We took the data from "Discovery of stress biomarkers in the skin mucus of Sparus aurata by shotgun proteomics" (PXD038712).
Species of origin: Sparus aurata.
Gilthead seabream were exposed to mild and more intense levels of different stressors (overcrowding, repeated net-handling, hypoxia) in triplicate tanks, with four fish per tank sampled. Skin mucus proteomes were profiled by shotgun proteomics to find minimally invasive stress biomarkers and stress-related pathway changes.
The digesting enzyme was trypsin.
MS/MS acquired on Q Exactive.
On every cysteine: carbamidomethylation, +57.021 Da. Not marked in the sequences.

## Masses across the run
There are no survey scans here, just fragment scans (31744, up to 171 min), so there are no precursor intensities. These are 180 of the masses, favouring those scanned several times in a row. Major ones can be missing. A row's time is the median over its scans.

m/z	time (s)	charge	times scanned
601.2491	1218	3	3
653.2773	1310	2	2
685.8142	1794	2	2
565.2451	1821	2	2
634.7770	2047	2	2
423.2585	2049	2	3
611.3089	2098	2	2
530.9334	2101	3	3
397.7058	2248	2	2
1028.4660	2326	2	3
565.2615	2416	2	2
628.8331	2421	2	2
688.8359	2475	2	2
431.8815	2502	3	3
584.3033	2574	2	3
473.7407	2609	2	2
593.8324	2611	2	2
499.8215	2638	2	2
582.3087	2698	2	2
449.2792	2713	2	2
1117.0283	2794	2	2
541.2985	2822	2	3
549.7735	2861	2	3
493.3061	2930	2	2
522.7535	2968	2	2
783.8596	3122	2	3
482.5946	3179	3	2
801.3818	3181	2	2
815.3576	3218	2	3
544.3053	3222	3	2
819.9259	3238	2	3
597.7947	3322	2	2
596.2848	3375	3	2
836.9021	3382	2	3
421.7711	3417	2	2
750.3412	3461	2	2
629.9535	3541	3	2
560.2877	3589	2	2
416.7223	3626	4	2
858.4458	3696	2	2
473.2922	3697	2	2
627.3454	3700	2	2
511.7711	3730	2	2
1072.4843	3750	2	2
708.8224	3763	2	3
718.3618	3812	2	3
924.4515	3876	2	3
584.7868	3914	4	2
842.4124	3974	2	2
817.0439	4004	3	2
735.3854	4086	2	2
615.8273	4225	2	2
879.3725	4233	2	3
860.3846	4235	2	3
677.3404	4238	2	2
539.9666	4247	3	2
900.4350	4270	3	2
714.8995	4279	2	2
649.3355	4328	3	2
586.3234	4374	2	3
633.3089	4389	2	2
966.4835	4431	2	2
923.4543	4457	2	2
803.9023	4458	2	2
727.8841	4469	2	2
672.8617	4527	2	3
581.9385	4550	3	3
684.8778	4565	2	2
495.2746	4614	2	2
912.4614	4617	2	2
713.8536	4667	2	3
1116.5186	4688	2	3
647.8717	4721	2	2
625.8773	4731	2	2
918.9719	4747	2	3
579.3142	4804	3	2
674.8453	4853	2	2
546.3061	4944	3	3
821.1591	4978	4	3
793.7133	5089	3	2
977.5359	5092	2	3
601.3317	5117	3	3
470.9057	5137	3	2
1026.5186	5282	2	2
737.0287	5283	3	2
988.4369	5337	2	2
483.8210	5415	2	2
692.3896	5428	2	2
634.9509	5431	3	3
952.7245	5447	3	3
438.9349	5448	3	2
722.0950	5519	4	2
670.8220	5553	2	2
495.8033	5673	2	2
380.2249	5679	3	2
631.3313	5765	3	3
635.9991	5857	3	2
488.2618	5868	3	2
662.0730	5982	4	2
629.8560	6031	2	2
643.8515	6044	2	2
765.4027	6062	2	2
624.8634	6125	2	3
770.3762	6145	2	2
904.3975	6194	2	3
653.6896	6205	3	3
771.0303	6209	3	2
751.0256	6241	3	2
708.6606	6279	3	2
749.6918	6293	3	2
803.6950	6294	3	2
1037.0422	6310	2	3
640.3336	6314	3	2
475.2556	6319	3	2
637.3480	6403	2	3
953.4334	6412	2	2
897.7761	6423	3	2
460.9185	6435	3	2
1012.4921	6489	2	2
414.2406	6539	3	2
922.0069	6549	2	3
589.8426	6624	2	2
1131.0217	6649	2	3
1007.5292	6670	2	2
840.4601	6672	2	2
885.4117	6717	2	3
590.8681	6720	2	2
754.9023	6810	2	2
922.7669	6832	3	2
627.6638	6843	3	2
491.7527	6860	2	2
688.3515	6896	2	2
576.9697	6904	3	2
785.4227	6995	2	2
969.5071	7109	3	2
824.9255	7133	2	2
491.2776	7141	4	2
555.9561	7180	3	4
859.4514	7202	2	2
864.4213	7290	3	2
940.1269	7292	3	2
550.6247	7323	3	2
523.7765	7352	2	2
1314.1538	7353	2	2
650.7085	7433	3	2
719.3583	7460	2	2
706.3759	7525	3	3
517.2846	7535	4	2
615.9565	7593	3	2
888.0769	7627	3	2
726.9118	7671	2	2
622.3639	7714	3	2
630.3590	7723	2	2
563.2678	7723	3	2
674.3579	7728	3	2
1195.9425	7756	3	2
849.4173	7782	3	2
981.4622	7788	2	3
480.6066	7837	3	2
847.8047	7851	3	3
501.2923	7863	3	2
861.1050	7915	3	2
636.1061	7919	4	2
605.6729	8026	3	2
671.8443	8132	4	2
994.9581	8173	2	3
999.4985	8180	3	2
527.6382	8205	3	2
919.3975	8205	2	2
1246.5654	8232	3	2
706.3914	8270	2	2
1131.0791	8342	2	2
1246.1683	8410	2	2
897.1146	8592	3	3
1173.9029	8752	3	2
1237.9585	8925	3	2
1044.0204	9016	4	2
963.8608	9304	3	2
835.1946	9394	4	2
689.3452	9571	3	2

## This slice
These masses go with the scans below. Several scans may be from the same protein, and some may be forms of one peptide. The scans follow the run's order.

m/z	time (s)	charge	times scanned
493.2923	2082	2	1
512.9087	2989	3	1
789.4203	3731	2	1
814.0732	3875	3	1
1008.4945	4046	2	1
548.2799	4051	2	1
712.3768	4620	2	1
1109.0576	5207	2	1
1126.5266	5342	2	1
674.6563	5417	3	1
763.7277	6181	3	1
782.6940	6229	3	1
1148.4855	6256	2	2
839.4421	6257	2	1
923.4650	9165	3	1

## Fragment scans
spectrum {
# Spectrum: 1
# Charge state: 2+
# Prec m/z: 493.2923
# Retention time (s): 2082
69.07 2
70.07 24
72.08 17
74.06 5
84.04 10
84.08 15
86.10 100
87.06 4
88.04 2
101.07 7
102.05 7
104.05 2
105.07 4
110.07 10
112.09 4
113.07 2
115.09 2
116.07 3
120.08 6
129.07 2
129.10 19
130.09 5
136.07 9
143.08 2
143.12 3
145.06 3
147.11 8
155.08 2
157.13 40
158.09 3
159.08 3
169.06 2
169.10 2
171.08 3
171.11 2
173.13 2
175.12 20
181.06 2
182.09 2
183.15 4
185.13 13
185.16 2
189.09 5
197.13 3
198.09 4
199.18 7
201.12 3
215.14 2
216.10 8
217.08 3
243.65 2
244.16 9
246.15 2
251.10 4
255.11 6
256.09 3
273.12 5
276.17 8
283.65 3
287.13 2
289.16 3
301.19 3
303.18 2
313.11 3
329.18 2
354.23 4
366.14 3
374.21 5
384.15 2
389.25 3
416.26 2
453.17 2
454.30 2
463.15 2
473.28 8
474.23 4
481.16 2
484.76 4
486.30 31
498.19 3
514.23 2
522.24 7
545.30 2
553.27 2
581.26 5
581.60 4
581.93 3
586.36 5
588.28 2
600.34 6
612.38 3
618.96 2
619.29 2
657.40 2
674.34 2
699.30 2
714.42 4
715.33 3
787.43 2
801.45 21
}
Possible identities:
* AISGAIVAQR: secure, 99%
Protein: Pleckstrin homology domain containing A1 (PLEKHA1, A0A671XVW9)
Assigned peaks: 72.08 immonium V, 84.04 immonium Q-NH3, 86.10 immonium L/I, 101.07 immonium Q, 112.09 immonium R-NH3, 129.07 internal GA, 143.12 internal VA-CO, 145.06 internal SG, 157.13 a2, 158.09 y1-NH3, 171.11 internal VA, 173.13 internal IS-CO, 175.12 y1, 185.13 b2, 198.09 internal SGA-H2O, 201.12 internal IS, 216.10 internal SGA, 244.16 a3, 301.19 a4, 303.18 y2, 329.18 b4, 374.21 y3, 473.28 y4, 586.36 y5, 657.40 y6, 714.42 y7, 801.45 y8

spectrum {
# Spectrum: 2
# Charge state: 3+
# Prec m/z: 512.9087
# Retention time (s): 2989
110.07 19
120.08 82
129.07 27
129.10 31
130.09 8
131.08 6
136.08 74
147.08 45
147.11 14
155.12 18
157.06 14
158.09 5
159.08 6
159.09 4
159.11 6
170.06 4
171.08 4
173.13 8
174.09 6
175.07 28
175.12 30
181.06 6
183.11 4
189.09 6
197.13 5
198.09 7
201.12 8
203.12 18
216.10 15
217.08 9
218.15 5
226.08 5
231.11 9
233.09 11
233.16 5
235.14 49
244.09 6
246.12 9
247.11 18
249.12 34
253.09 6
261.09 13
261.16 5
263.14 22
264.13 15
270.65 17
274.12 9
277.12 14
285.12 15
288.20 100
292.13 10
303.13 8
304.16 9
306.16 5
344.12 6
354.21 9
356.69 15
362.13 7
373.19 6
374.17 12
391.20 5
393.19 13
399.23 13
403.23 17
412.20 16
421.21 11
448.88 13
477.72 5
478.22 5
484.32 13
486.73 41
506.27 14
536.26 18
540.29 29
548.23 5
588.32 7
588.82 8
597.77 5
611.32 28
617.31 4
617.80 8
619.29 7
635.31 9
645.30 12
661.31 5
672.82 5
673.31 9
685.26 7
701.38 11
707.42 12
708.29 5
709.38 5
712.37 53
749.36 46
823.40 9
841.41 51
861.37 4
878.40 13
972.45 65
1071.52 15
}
Possible identities:
* SSQYVMETAHDLR: secure, 99%
Protein: Leucine--tRNA ligase, cytoplasmic (LARS1, A0A671UWT6)
Assigned peaks: 110.07 immonium H, 136.08 immonium Y, 147.08 a2, 157.06 b2-H2O, 158.09 y1-NH3, 175.07 b2, 175.12 y1, 198.09 internal SQ-H2O, 203.12 internal VM-CO, 216.10 internal SQ, 231.11 internal VM, 233.09 internal ME-CO, 235.14 internal YV-CO, 253.09 internal HD, 261.09 internal ME, 263.14 internal YV, 264.13 internal QY-CO, 270.65 y4²⁺, 285.12 b3-H2O, 288.20 y2, 292.13 internal QY, 303.13 b3, 306.16 y5²⁺, 344.12 internal MET-H2O, 356.69 y6²⁺, 362.13 internal MET, 391.20 internal QYV, 403.23 y3, 412.20 y7-H2O²⁺, 421.21 y7²⁺, 477.72 y8-H2O²⁺, 478.22 internal SQYV, 486.73 y8²⁺, 536.26 y9²⁺, 540.29 y4, 548.23 b5-NH3, 611.32 y5, 617.80 y10²⁺, 672.82 y11-H2O²⁺, 673.31 y11-NH3²⁺, 712.37 y6, 823.40 y7-H2O, 841.41 y7, 972.45 y8, 1071.52 y9
Apparently also in the isolation window: FENELSMR [z=2] - 277.12 b2, 393.19 y3, 506.27 y4, 635.31 y5, 749.36 y6, 878.40 y7

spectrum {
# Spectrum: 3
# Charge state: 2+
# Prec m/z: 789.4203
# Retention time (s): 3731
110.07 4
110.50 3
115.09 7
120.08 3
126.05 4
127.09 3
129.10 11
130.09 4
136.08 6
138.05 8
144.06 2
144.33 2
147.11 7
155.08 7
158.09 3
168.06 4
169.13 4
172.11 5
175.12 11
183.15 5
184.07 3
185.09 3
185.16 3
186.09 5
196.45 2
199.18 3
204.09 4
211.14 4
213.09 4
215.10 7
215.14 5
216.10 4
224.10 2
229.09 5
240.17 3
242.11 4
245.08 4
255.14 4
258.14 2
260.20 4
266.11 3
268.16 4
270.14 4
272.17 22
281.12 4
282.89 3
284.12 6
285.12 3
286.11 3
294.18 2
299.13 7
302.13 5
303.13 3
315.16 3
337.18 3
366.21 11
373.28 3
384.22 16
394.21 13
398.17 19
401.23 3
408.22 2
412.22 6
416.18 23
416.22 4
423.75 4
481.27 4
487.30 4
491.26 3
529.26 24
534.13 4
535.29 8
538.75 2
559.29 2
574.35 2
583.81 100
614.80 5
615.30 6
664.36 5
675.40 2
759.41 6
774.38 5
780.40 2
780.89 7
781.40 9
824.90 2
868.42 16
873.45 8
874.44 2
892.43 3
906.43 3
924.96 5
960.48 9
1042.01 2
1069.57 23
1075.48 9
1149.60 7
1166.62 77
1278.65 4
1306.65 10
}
Possible identities:
* GSGPLPPVNSLQQQR: secure, 99%
Protein: VPS37A subunit of ESCRT-I (VPS37A, A0A671TWD3)
Assigned peaks: 158.09 y1-NH3, 175.12 y1, 184.07 b3-H2O, 224.10 internal SGP-H2O, 242.11 internal SGP, 268.16 internal GPL, 281.12 b4-H2O, 294.18 internal PPV, 299.13 b4, 315.16 internal NSL, 384.22 a5, 394.21 b5-H2O, 408.22 internal PPVN, 412.22 b5, 491.26 b6-H2O, 535.29 y9²⁺, 559.29 y4, 583.81 y10²⁺, 759.41 y6, 873.45 y7, 1069.57 y9, 1149.60 y10-NH3, 1166.62 y10

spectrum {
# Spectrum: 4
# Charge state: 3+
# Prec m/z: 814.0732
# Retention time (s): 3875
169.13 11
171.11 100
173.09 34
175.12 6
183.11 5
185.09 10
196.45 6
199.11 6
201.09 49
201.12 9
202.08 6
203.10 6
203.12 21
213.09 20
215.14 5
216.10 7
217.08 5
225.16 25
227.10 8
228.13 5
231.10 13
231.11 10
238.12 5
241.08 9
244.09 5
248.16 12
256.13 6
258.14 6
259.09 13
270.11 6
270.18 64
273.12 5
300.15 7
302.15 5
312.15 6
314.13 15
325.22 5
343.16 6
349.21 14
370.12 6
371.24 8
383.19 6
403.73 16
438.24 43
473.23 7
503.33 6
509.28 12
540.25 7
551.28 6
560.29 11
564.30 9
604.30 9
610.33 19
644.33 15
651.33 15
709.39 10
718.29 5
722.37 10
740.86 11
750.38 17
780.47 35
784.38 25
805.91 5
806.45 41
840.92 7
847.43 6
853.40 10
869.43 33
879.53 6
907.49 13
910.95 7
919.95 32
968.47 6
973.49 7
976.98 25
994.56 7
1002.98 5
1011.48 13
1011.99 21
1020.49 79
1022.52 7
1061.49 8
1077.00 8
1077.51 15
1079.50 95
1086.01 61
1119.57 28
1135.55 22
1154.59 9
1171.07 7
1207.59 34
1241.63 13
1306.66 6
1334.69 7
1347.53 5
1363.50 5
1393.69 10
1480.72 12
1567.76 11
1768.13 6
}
Possible identities: unidentified

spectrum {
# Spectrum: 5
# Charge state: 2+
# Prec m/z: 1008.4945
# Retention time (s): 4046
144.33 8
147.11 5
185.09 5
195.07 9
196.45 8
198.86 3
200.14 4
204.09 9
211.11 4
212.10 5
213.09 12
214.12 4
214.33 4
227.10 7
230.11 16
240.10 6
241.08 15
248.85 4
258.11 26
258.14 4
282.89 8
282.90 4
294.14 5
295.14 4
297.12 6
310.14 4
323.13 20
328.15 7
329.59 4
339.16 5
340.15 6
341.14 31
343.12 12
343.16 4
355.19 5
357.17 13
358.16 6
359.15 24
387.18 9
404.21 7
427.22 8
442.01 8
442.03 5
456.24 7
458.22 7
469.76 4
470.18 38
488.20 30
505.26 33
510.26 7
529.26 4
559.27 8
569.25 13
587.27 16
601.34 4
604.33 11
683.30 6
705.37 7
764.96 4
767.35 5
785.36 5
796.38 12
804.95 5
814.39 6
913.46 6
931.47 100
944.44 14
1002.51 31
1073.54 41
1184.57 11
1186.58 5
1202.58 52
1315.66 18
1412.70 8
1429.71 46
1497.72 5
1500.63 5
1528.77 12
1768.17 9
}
Possible identities:
* ETQEVNIEAAPETVTQEK: probable, 95%
* EQTEVNIEAAPETVTQEK: outside chance, 5%
Two adjacent residues could be the other way round.
Protein: Niban apoptosis regulator 1a (niban1a, A0A671URX7)
Assigned peaks (first sequence): 147.11 y1, 212.10 internal TQ-H2O, 213.09 b2-H2O, 214.12 internal VN, 227.10 internal PE, 230.11 internal TQ, 240.10 internal QE-H2O, 258.11 internal QE, 258.14 y2-H2O, 310.14 internal PET-H2O, 328.15 internal PET, 339.16 internal QEV-H2O, 341.14 b3-H2O, 343.16 internal EVN, 357.17 internal QEV, 359.15 b3, 387.18 y3-NH3, 404.21 y3, 427.22 internal PETV, 456.24 internal EVNI, 458.22 internal TQEV, 470.18 b4-H2O, 488.20 b4, 505.26 y4, 559.27 a5, 569.25 b5-H2O, 587.27 b5, 604.33 y5, 683.30 b6-H2O, 705.37 y6, 796.38 b7-H2O, 814.39 b7, 913.46 y8-H2O, 931.47 y8, 1002.51 y9, 1073.54 y10, 1184.57 y11-H2O, 1202.58 y11, 1315.66 y12, 1429.71 y13, 1528.77 y14

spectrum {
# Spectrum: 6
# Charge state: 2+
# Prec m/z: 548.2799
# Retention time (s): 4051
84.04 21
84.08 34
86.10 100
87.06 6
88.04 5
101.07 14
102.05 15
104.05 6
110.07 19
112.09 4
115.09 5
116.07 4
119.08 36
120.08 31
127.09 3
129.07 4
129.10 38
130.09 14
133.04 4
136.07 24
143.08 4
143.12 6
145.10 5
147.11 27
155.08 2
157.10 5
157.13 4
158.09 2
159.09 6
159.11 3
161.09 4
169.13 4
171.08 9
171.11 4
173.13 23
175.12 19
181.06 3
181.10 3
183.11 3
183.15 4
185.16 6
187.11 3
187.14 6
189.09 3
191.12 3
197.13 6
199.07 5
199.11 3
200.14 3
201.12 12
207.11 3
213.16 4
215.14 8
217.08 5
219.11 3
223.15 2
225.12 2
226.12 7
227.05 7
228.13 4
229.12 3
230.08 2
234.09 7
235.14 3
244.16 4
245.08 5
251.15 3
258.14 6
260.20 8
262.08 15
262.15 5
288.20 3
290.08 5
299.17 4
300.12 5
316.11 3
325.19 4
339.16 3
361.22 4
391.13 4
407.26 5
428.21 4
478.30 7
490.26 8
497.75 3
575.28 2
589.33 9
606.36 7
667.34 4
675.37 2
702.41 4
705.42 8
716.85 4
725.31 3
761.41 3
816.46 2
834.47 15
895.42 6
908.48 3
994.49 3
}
Possible identities:
* TCEVQAFLK: secure, 99%
Protein: Niban apoptosis regulator 1a (niban1a, A0A671URX7)
Assigned peaks: 84.04 immonium E-H2O, 84.08 immonium K-NH3, 86.10 immonium L/I, 101.07 immonium Q, 102.05 immonium E, 120.08 immonium F, 129.10 y1-H2O, 130.09 y1-NH3, 133.04 immonium C(cam), 147.11 y1, 234.09 a2, 260.20 y2, 262.08 b2, 299.17 internal VQA, 391.13 b3, 407.26 y3, 428.21 internal EVQA, 478.30 y4, 497.75 y8²⁺, 589.33 y5-NH3, 606.36 y5, 705.42 y6, 816.46 y7-H2O, 834.47 y7, 994.49 y8

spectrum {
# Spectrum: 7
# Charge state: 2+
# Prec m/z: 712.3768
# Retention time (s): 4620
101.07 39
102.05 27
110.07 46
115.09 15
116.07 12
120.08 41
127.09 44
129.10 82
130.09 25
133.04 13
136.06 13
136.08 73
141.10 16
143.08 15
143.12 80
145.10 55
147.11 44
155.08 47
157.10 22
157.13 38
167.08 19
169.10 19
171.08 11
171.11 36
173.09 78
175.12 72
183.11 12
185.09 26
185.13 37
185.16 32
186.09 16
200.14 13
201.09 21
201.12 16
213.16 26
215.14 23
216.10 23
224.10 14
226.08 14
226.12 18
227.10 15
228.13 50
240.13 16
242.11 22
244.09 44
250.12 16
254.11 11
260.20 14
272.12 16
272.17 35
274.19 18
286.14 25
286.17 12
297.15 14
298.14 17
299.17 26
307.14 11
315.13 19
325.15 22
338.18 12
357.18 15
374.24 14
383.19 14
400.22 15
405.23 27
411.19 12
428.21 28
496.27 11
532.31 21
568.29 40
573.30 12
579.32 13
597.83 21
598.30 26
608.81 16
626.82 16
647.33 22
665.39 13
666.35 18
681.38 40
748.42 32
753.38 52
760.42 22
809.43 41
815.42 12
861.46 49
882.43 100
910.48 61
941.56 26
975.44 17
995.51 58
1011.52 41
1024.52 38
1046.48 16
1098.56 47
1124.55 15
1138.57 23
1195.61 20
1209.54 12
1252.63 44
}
Possible identities:
* TALNYTLDSANIK: secure, 99%
Protein: WASH complex subunit 5 (WASHC5, A0A671X7K2)
Assigned peaks: 129.10 y1-H2O, 130.09 y1-NH3, 136.08 immonium Y, 145.10 a2, 147.11 y1, 155.08 b2-H2O, 173.09 b2, 260.20 y2, 286.17 b3, 299.17 internal ALN, 374.24 y3, 383.19 b4-NH3, 400.22 b4, 532.31 y5, 647.33 y6, 760.42 y7, 861.46 y8, 1024.52 y9, 1138.57 y10

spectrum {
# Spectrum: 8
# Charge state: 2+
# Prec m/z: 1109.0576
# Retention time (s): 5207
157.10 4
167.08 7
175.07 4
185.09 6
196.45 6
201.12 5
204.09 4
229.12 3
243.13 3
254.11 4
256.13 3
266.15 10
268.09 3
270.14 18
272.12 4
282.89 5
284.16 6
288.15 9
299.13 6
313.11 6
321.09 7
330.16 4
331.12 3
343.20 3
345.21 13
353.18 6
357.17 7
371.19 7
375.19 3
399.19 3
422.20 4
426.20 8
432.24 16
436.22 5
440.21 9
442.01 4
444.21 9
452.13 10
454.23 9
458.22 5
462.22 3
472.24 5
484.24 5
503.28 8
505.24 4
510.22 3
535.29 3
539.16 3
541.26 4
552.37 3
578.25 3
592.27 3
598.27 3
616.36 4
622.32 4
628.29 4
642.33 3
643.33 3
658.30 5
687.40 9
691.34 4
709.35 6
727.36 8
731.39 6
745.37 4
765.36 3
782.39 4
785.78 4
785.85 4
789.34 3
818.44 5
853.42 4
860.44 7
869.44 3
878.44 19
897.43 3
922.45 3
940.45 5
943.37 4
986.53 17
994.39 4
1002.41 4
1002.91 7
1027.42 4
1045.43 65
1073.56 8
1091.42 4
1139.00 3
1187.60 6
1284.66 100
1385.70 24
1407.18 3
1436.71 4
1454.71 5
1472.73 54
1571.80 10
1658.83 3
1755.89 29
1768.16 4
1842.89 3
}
Possible identities:
* SSLSSPSVSTPNSPAMALASPTK: secure, 99%
Protein: Niban apoptosis regulator 1a (niban1a, A0A671URX7)
Assigned peaks: 157.10 internal SP-CO, 167.08 internal SP-H2O, 175.07 b2, 185.09 internal SP, 201.12 internal SL, 254.11 internal SSP-H2O, 256.13 internal SPA, 266.15 internal PSV-H2O, 270.14 b3-H2O, 272.12 internal SSP, 284.16 internal PSV, 288.15 b3, 299.13 internal PNS, 343.20 internal ALAS, 345.21 y3, 357.17 b4-H2O, 371.19 internal SPSV, 375.19 b4, 432.24 y4, 444.21 b5-H2O, 462.22 b5, 472.24 internal PSVST, 503.28 y5, 541.26 b6-H2O, 598.27 internal PNSPAM, 616.36 y6, 628.29 b7-H2O, 687.40 y7, 727.36 b8-H2O, 745.37 b8, 818.44 y8, 869.44 y18-H2O²⁺, 878.44 y18²⁺, 986.53 y10, 1073.56 y11, 1187.60 y12, 1284.66 y13, 1385.70 y14, 1454.71 y15-H2O, 1472.73 y15, 1571.80 y16, 1658.83 y17, 1755.89 y18

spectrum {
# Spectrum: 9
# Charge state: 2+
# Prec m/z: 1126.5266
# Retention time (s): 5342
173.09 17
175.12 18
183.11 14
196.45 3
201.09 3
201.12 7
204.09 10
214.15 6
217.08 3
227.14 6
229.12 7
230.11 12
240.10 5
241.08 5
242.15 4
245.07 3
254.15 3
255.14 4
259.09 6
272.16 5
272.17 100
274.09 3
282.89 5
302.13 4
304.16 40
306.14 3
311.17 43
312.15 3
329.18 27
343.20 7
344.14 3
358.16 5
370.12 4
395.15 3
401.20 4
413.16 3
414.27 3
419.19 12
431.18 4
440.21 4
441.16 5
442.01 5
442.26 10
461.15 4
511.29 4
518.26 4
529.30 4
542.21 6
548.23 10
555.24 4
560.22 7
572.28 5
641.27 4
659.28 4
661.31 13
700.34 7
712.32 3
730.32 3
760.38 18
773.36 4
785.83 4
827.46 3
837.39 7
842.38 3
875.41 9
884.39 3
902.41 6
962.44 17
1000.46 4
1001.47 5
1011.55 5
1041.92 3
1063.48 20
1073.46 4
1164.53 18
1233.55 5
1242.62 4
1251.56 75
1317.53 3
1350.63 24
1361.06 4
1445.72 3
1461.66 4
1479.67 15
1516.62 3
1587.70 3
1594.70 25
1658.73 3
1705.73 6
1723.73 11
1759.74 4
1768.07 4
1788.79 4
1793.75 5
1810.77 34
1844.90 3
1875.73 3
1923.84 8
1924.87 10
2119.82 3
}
Possible identities:
* VTQISEDEVSTTSDVLEDER: secure, 99%
Protein: Niban apoptosis regulator 1a (niban1a, A0A671URX7)
Assigned peaks: 175.12 y1, 183.11 b2-H2O, 201.12 b2, 214.15 internal QI-CO, 217.08 internal SE, 229.12 internal EV, 230.11 internal TQ, 242.15 internal QI, 245.07 internal ED, 302.13 internal SDV, 304.16 y2, 311.17 b3-H2O, 312.15 b3-NH3, 329.18 b3, 343.20 internal TQI, 344.14 internal DEV, 358.16 internal LED, 414.27 a4, 419.19 y3, 431.18 internal DEVS, 442.26 b4, 461.15 internal SEDE, 511.29 b5-H2O, 529.30 b5, 548.23 y4, 661.31 y5, 760.38 y6, 773.36 b7, 875.41 y7, 884.39 b8-H2O, 902.41 b8, 962.44 y8, 1001.47 b9, 1063.48 y9, 1164.53 y10, 1233.55 y11-H2O, 1251.56 y11, 1350.63 y12, 1461.66 y13-H2O, 1479.67 y13, 1594.70 y14, 1705.73 y15-H2O, 1723.73 y15, 1793.75 y16-NH3, 1810.77 y16, 1923.84 y17
Apparently also in the isolation window: TAVEEEAEEEDDSGVEATEEDLYHQQGDPR [z=3] - 173.09 b2, 272.16 b3, 272.17 y2, 401.20 b4, 572.28 y5, 659.28 b6, 700.34 y6, 730.32 b7, 837.39 y7, 1000.46 y8, 1587.70 y13, 1658.73 y14

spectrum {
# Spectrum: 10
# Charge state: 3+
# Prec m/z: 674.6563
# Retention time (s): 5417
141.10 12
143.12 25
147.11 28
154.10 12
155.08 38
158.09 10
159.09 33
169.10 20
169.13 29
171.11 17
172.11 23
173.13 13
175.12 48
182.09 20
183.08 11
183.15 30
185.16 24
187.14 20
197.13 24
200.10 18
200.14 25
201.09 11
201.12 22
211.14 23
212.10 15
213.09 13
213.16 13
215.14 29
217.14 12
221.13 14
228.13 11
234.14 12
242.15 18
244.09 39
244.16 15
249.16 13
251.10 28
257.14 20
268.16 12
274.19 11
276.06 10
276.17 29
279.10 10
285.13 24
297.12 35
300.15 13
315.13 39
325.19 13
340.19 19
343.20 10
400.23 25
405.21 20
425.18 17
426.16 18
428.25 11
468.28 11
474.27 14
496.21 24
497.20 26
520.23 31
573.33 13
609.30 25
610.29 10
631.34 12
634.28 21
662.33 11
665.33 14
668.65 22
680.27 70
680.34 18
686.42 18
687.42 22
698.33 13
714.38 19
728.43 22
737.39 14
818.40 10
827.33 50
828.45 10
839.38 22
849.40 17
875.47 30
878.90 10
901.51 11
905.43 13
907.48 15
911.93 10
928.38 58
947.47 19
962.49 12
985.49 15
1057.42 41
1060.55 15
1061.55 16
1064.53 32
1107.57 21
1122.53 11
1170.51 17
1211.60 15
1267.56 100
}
Possible identities:
* QANEALKPLETFCDETR: secure, 99%
Protein: Leucine--tRNA ligase, cytoplasmic (LARS1, A0A671UWT6)
Assigned peaks: 158.09 y1-NH3, 172.11 a2, 175.12 y1, 182.09 b2-H2O, 183.08 b2-NH3, 200.10 b2, 276.17 y2, 297.12 b3-NH3, 315.13 internal ANE, 340.19 internal PLE, 405.21 y3, 425.18 b4-H2O, 426.16 b4-NH3, 468.28 internal KPLE, 474.27 b9-H2O²⁺, 496.21 b5-H2O, 497.20 b5-NH3, 520.23 y4, 609.30 b6-H2O, 634.28 y10²⁺, 668.65 precursor-H2O³⁺, 680.27 y5, 698.33 y11²⁺, 737.39 b7-H2O, 827.33 y6, 911.93 y15²⁺, 928.38 y7, 1057.42 y8, 1170.51 y9, 1267.56 y10

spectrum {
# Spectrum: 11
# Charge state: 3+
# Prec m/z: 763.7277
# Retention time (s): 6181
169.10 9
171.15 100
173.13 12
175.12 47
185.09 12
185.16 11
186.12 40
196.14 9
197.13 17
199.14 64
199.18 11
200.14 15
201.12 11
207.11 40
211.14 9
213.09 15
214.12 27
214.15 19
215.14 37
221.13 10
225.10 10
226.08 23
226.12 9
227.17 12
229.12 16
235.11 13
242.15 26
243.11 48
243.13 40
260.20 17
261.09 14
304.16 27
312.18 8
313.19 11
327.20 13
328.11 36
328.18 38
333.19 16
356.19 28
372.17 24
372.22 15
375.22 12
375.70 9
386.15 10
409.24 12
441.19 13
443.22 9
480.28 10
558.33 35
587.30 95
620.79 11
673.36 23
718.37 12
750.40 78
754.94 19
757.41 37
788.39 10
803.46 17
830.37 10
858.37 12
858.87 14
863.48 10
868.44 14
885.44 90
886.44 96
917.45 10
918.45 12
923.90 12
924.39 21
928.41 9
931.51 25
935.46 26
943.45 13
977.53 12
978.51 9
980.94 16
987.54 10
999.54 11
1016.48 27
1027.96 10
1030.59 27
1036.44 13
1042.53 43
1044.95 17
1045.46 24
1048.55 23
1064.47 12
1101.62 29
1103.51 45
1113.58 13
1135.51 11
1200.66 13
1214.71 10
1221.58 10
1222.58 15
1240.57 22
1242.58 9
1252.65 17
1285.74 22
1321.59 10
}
Possible identities:
* NQLIAHNGSIQNIEGIPDDLK: probable, 90%
Protein: Ribonucleoside-diphosphate reductase (RRM1, A0A671VWQ9)
Assigned peaks: 225.10 b2-H2O, 226.08 b2-NH3, 243.11 b2, 260.20 y2, 328.11 internal PDD, 356.19 b3, 375.22 y3, 441.19 internal IPDD, 443.22 internal SIQN, 587.30 y5, 757.41 y7, 868.44 y8-H2O, 886.44 y8, 917.45 b9-H2O, 918.45 b9-NH3, 935.46 b9, 999.54 y9, 1048.55 b10, 1113.58 y10
Apparently also in the isolation window: VVELMEMSQHSMPDDALQAR [z=3] - 175.12 y1, 199.14 b2, 328.18 b3, 558.33 y5, 673.36 y6, 788.39 y7, 885.44 y8, 1016.48 y9, 1103.51 y10, 1240.57 y11

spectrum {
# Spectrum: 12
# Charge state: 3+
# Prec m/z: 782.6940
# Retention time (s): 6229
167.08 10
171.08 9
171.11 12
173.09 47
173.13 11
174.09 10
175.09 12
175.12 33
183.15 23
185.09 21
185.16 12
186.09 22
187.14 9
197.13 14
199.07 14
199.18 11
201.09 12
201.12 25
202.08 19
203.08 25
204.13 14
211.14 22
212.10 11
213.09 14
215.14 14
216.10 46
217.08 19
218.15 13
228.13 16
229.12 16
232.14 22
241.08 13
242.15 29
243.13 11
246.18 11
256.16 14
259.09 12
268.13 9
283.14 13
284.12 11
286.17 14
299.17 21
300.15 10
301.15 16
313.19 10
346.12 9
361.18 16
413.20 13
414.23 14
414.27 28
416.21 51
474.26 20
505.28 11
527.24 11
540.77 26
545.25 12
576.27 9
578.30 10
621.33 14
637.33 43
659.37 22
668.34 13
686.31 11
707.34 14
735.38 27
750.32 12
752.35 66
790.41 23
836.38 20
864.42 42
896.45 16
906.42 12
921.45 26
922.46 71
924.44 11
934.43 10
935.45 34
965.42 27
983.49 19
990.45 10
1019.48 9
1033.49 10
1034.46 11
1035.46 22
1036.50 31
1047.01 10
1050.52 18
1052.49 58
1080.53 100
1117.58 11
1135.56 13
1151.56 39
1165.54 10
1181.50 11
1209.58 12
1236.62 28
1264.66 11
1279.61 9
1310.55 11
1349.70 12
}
Possible identities:
* VAAHQAEEESEETAENFLEGR: probable, 90%
Protein: VPS37A subunit of ESCRT-I (VPS37A, A0A671TWD3)
Assigned peaks: 171.11 b2, 175.12 y1, 232.14 y2, 242.15 b3, 300.15 internal LEG, 346.12 internal EES, 361.18 y3, 474.26 y4, 578.30 b6, 621.33 y5, 707.34 b7, 735.38 y6, 836.38 b8, 864.42 y7, 935.45 y8, 965.42 b9, 1036.50 y9, 1165.54 y10, 1181.50 b11, 1310.55 b12

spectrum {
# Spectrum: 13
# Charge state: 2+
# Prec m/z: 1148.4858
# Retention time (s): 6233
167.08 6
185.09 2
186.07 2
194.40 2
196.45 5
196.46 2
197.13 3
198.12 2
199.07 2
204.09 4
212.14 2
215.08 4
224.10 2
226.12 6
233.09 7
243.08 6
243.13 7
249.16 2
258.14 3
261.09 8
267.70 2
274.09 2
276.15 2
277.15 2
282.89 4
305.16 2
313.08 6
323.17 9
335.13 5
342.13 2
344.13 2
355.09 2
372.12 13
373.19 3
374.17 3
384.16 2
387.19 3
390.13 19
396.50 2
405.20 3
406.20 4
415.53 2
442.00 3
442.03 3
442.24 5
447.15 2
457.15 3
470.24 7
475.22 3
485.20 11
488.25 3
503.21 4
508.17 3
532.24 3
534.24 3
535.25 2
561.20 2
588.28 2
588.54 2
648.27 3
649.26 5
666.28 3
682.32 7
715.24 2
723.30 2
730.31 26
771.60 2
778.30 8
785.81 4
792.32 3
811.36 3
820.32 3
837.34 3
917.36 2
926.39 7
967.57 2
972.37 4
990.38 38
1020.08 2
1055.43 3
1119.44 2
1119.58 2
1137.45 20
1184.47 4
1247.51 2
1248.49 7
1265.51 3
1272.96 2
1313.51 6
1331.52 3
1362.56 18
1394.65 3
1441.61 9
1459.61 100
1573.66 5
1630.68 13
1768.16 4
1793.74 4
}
Possible identities:
* EMELYGNPPQFPDEDEEEK: secure, 99%
Protein: Leucine--tRNA ligase, cytoplasmic (LARS1, A0A671UWT6)
Assigned peaks: 198.12 internal PQ-CO, 226.12 internal PQ, 233.09 a2, 243.08 b2-H2O, 243.13 internal EL, 249.16 internal LY-CO, 258.14 y2-H2O, 261.09 b2, 276.15 y2, 277.15 internal LY, 323.17 internal PPQ, 335.13 internal YGN, 342.13 internal PDE, 372.12 b3-H2O, 373.19 internal PQF, 374.17 internal MEL, 387.19 y3-H2O, 390.13 b3, 405.20 y3, 406.20 internal ELY, 457.15 internal PDED, 470.24 internal PPQF, 475.22 a4, 485.20 b4-H2O, 503.21 b4, 534.24 y4, 648.27 b5-H2O, 649.26 y5, 666.28 b5, 682.32 internal PPQFPD, 715.24 internal PDEDEE, 723.30 b6, 730.31 y12²⁺, 778.30 y6, 820.32 b7-NH3, 837.34 b7, 917.36 b8-NH3, 972.37 y8-H2O, 990.38 y8, 1119.44 y9-H2O, 1137.45 y9, 1247.51 y10-H2O, 1248.49 y10-NH3, 1265.51 y10, 1362.56 y11, 1441.61 y12-H2O, 1459.61 y12, 1573.66 y13, 1630.68 y14, 1793.74 y15

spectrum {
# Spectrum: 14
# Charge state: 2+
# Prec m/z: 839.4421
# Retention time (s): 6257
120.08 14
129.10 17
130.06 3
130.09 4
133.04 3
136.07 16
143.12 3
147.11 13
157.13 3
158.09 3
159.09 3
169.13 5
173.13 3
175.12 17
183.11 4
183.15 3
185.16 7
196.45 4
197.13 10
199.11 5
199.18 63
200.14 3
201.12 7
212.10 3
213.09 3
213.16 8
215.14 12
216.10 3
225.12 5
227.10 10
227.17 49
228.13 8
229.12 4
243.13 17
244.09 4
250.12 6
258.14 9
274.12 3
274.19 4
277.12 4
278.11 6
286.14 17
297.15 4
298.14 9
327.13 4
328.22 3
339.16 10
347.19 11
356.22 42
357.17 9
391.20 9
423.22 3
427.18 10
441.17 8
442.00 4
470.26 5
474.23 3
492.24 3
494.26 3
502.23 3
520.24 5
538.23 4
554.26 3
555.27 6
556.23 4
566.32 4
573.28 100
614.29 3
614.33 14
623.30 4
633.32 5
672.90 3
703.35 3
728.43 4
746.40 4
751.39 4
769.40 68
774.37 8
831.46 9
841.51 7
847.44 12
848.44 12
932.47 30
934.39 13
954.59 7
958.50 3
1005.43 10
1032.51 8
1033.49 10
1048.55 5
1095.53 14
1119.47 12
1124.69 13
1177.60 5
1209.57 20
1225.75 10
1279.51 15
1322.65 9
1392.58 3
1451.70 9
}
Possible identities:
* IIEINYYPVPEAEK: secure, 99%
Protein: Ribonucleoside-diphosphate reductase (RRM1, A0A671VWQ9)
Assigned peaks: 129.10 y1-H2O, 130.09 y1-NH3, 136.07 immonium Y, 147.11 y1, 169.13 internal PV-CO, 197.13 internal PV, 199.11 internal PE-CO, 199.18 a2, 200.14 internal IN-CO, 215.14 internal IE-CO, 225.12 internal IE-H2O, 227.10 internal PE, 227.17 b2, 228.13 internal IN, 243.13 internal IE, 250.12 internal NY-CO, 258.14 y2-H2O, 278.11 internal NY, 298.14 internal PEA, 327.13 internal YY, 328.22 a3, 339.16 internal EIN-H2O, 347.19 y3, 356.22 b3, 357.17 internal EIN, 391.20 internal INY, 423.22 internal PVPE, 427.18 internal PEAE, 441.17 internal NYY, 470.26 internal IEIN, 494.26 internal PVPEA, 520.24 internal EINY, 538.23 internal NYYP, 554.26 internal INYY, 555.27 y5-H2O, 566.32 b5-NH3, 573.28 y5, 623.30 internal PVPEAE, 746.40 b6, 751.39 y7-H2O, 769.40 y7, 774.37 y13-NH3²⁺, 932.47 y8, 1095.53 y9, 1209.57 y10, 1322.65 y11, 1451.70 y12

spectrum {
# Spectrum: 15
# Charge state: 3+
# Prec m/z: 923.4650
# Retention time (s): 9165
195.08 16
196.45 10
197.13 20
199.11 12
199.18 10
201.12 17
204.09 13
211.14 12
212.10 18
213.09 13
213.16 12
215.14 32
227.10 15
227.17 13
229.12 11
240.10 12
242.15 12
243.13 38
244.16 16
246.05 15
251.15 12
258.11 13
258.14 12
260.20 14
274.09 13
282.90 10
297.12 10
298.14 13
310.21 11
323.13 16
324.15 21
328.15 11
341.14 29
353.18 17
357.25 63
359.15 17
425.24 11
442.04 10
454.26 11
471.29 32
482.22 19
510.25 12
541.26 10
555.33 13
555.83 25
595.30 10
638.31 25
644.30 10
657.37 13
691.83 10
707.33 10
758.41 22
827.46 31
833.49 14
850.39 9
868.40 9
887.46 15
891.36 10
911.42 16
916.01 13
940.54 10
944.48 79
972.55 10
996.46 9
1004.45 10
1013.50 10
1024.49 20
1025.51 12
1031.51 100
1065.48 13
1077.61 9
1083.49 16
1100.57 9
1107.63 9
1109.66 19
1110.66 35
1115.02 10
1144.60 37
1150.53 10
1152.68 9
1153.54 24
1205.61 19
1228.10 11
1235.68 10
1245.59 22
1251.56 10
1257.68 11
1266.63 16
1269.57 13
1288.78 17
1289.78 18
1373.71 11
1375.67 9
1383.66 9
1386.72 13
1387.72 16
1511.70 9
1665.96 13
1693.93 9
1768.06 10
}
Possible identities:
* ETQPPESVQSWIELLSGETWNPLK: secure, 99%
Protein: Golgi phosphoprotein 3 (LOC115592890, A0A671UP43)
Assigned peaks: 213.09 b2-H2O, 258.14 internal LSG, 260.20 y2, 324.15 internal PPE, 341.14 b3-H2O, 357.25 y3, 359.15 b3, 454.26 y4-NH3, 471.29 y4, 510.25 internal PPESV, 541.26 internal PESVQ, 638.31 internal PPESVQ, 657.37 y5, 758.41 y6, 850.39 b8-H2O, 868.40 b8, 887.46 y7, 944.48 y8, 996.46 b9, 1013.50 y9-H2O, 1031.51 y9, 1065.48 b10-H2O, 1083.49 b10, 1144.60 y10, 1205.61 y21²⁺, 1251.56 b11-H2O, 1257.68 y11, 1269.57 b11, 1386.72 y12, 1387.72 y12+i, 1511.70 b13

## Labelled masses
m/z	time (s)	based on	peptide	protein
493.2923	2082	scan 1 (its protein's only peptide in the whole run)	AISGAIVAQR	PLEKHA1 (rests on one peptide)
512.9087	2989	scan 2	SSQYVMETAHDLR	LARS1
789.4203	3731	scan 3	GSGPLPPVNSLQQQR	VPS37A
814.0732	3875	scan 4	not assigned	-
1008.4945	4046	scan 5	ETQEVNIEAAPETVTQEK	niban1a
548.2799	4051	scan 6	TCEVQAFLK	niban1a
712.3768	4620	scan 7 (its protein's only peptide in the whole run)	TALNYTLDSANIK	WASHC5 (rests on one peptide)
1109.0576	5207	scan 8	SSLSSPSVSTPNSPAMALASPTK	niban1a
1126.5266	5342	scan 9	VTQISEDEVSTTSDVLEDER	niban1a
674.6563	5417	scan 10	QANEALKPLETFCDETR	LARS1
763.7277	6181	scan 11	NQLIAHNGSIQNIEGIPDDLK	RRM1
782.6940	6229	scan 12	VAAHQAEEESEETAENFLEGR	VPS37A
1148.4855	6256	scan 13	EMELYGNPPQFPDEDEEEK	LARS1
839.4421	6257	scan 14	IIEINYYPVPEAEK	RRM1
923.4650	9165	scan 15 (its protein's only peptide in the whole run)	ETQPPESVQSWIELLSGETWNPLK	Golgi phosphoprotein 3 (A0A671UP43) (rests on one peptide)

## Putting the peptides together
- Scans 2, 10 and 13: 3 peptides of Leucine--tRNA ligase, cytoplasmic (LARS1, A0A671UWT6). These scans cover residues 108-126, 552-568 and 908-920 of its 1186 residues.
- Scans 3 and 12: 2 peptides of VPS37A subunit of ESCRT-I (VPS37A, A0A671TWD3). These scans cover residues 10-24 and 338-358 of its 399 residues.
- Scans 5, 6, 8 and 9: 4 peptides of Niban apoptosis regulator 1a (niban1a, A0A671URX7). These scans cover residues 205-213, 578-600, 696-713 and 857-876 of its 981 residues.
- Scans 11 and 14: 2 peptides of Ribonucleoside-diphosphate reductase (RRM1, A0A671VWQ9). These scans cover residues 476-489 and 653-673 of its 790 residues.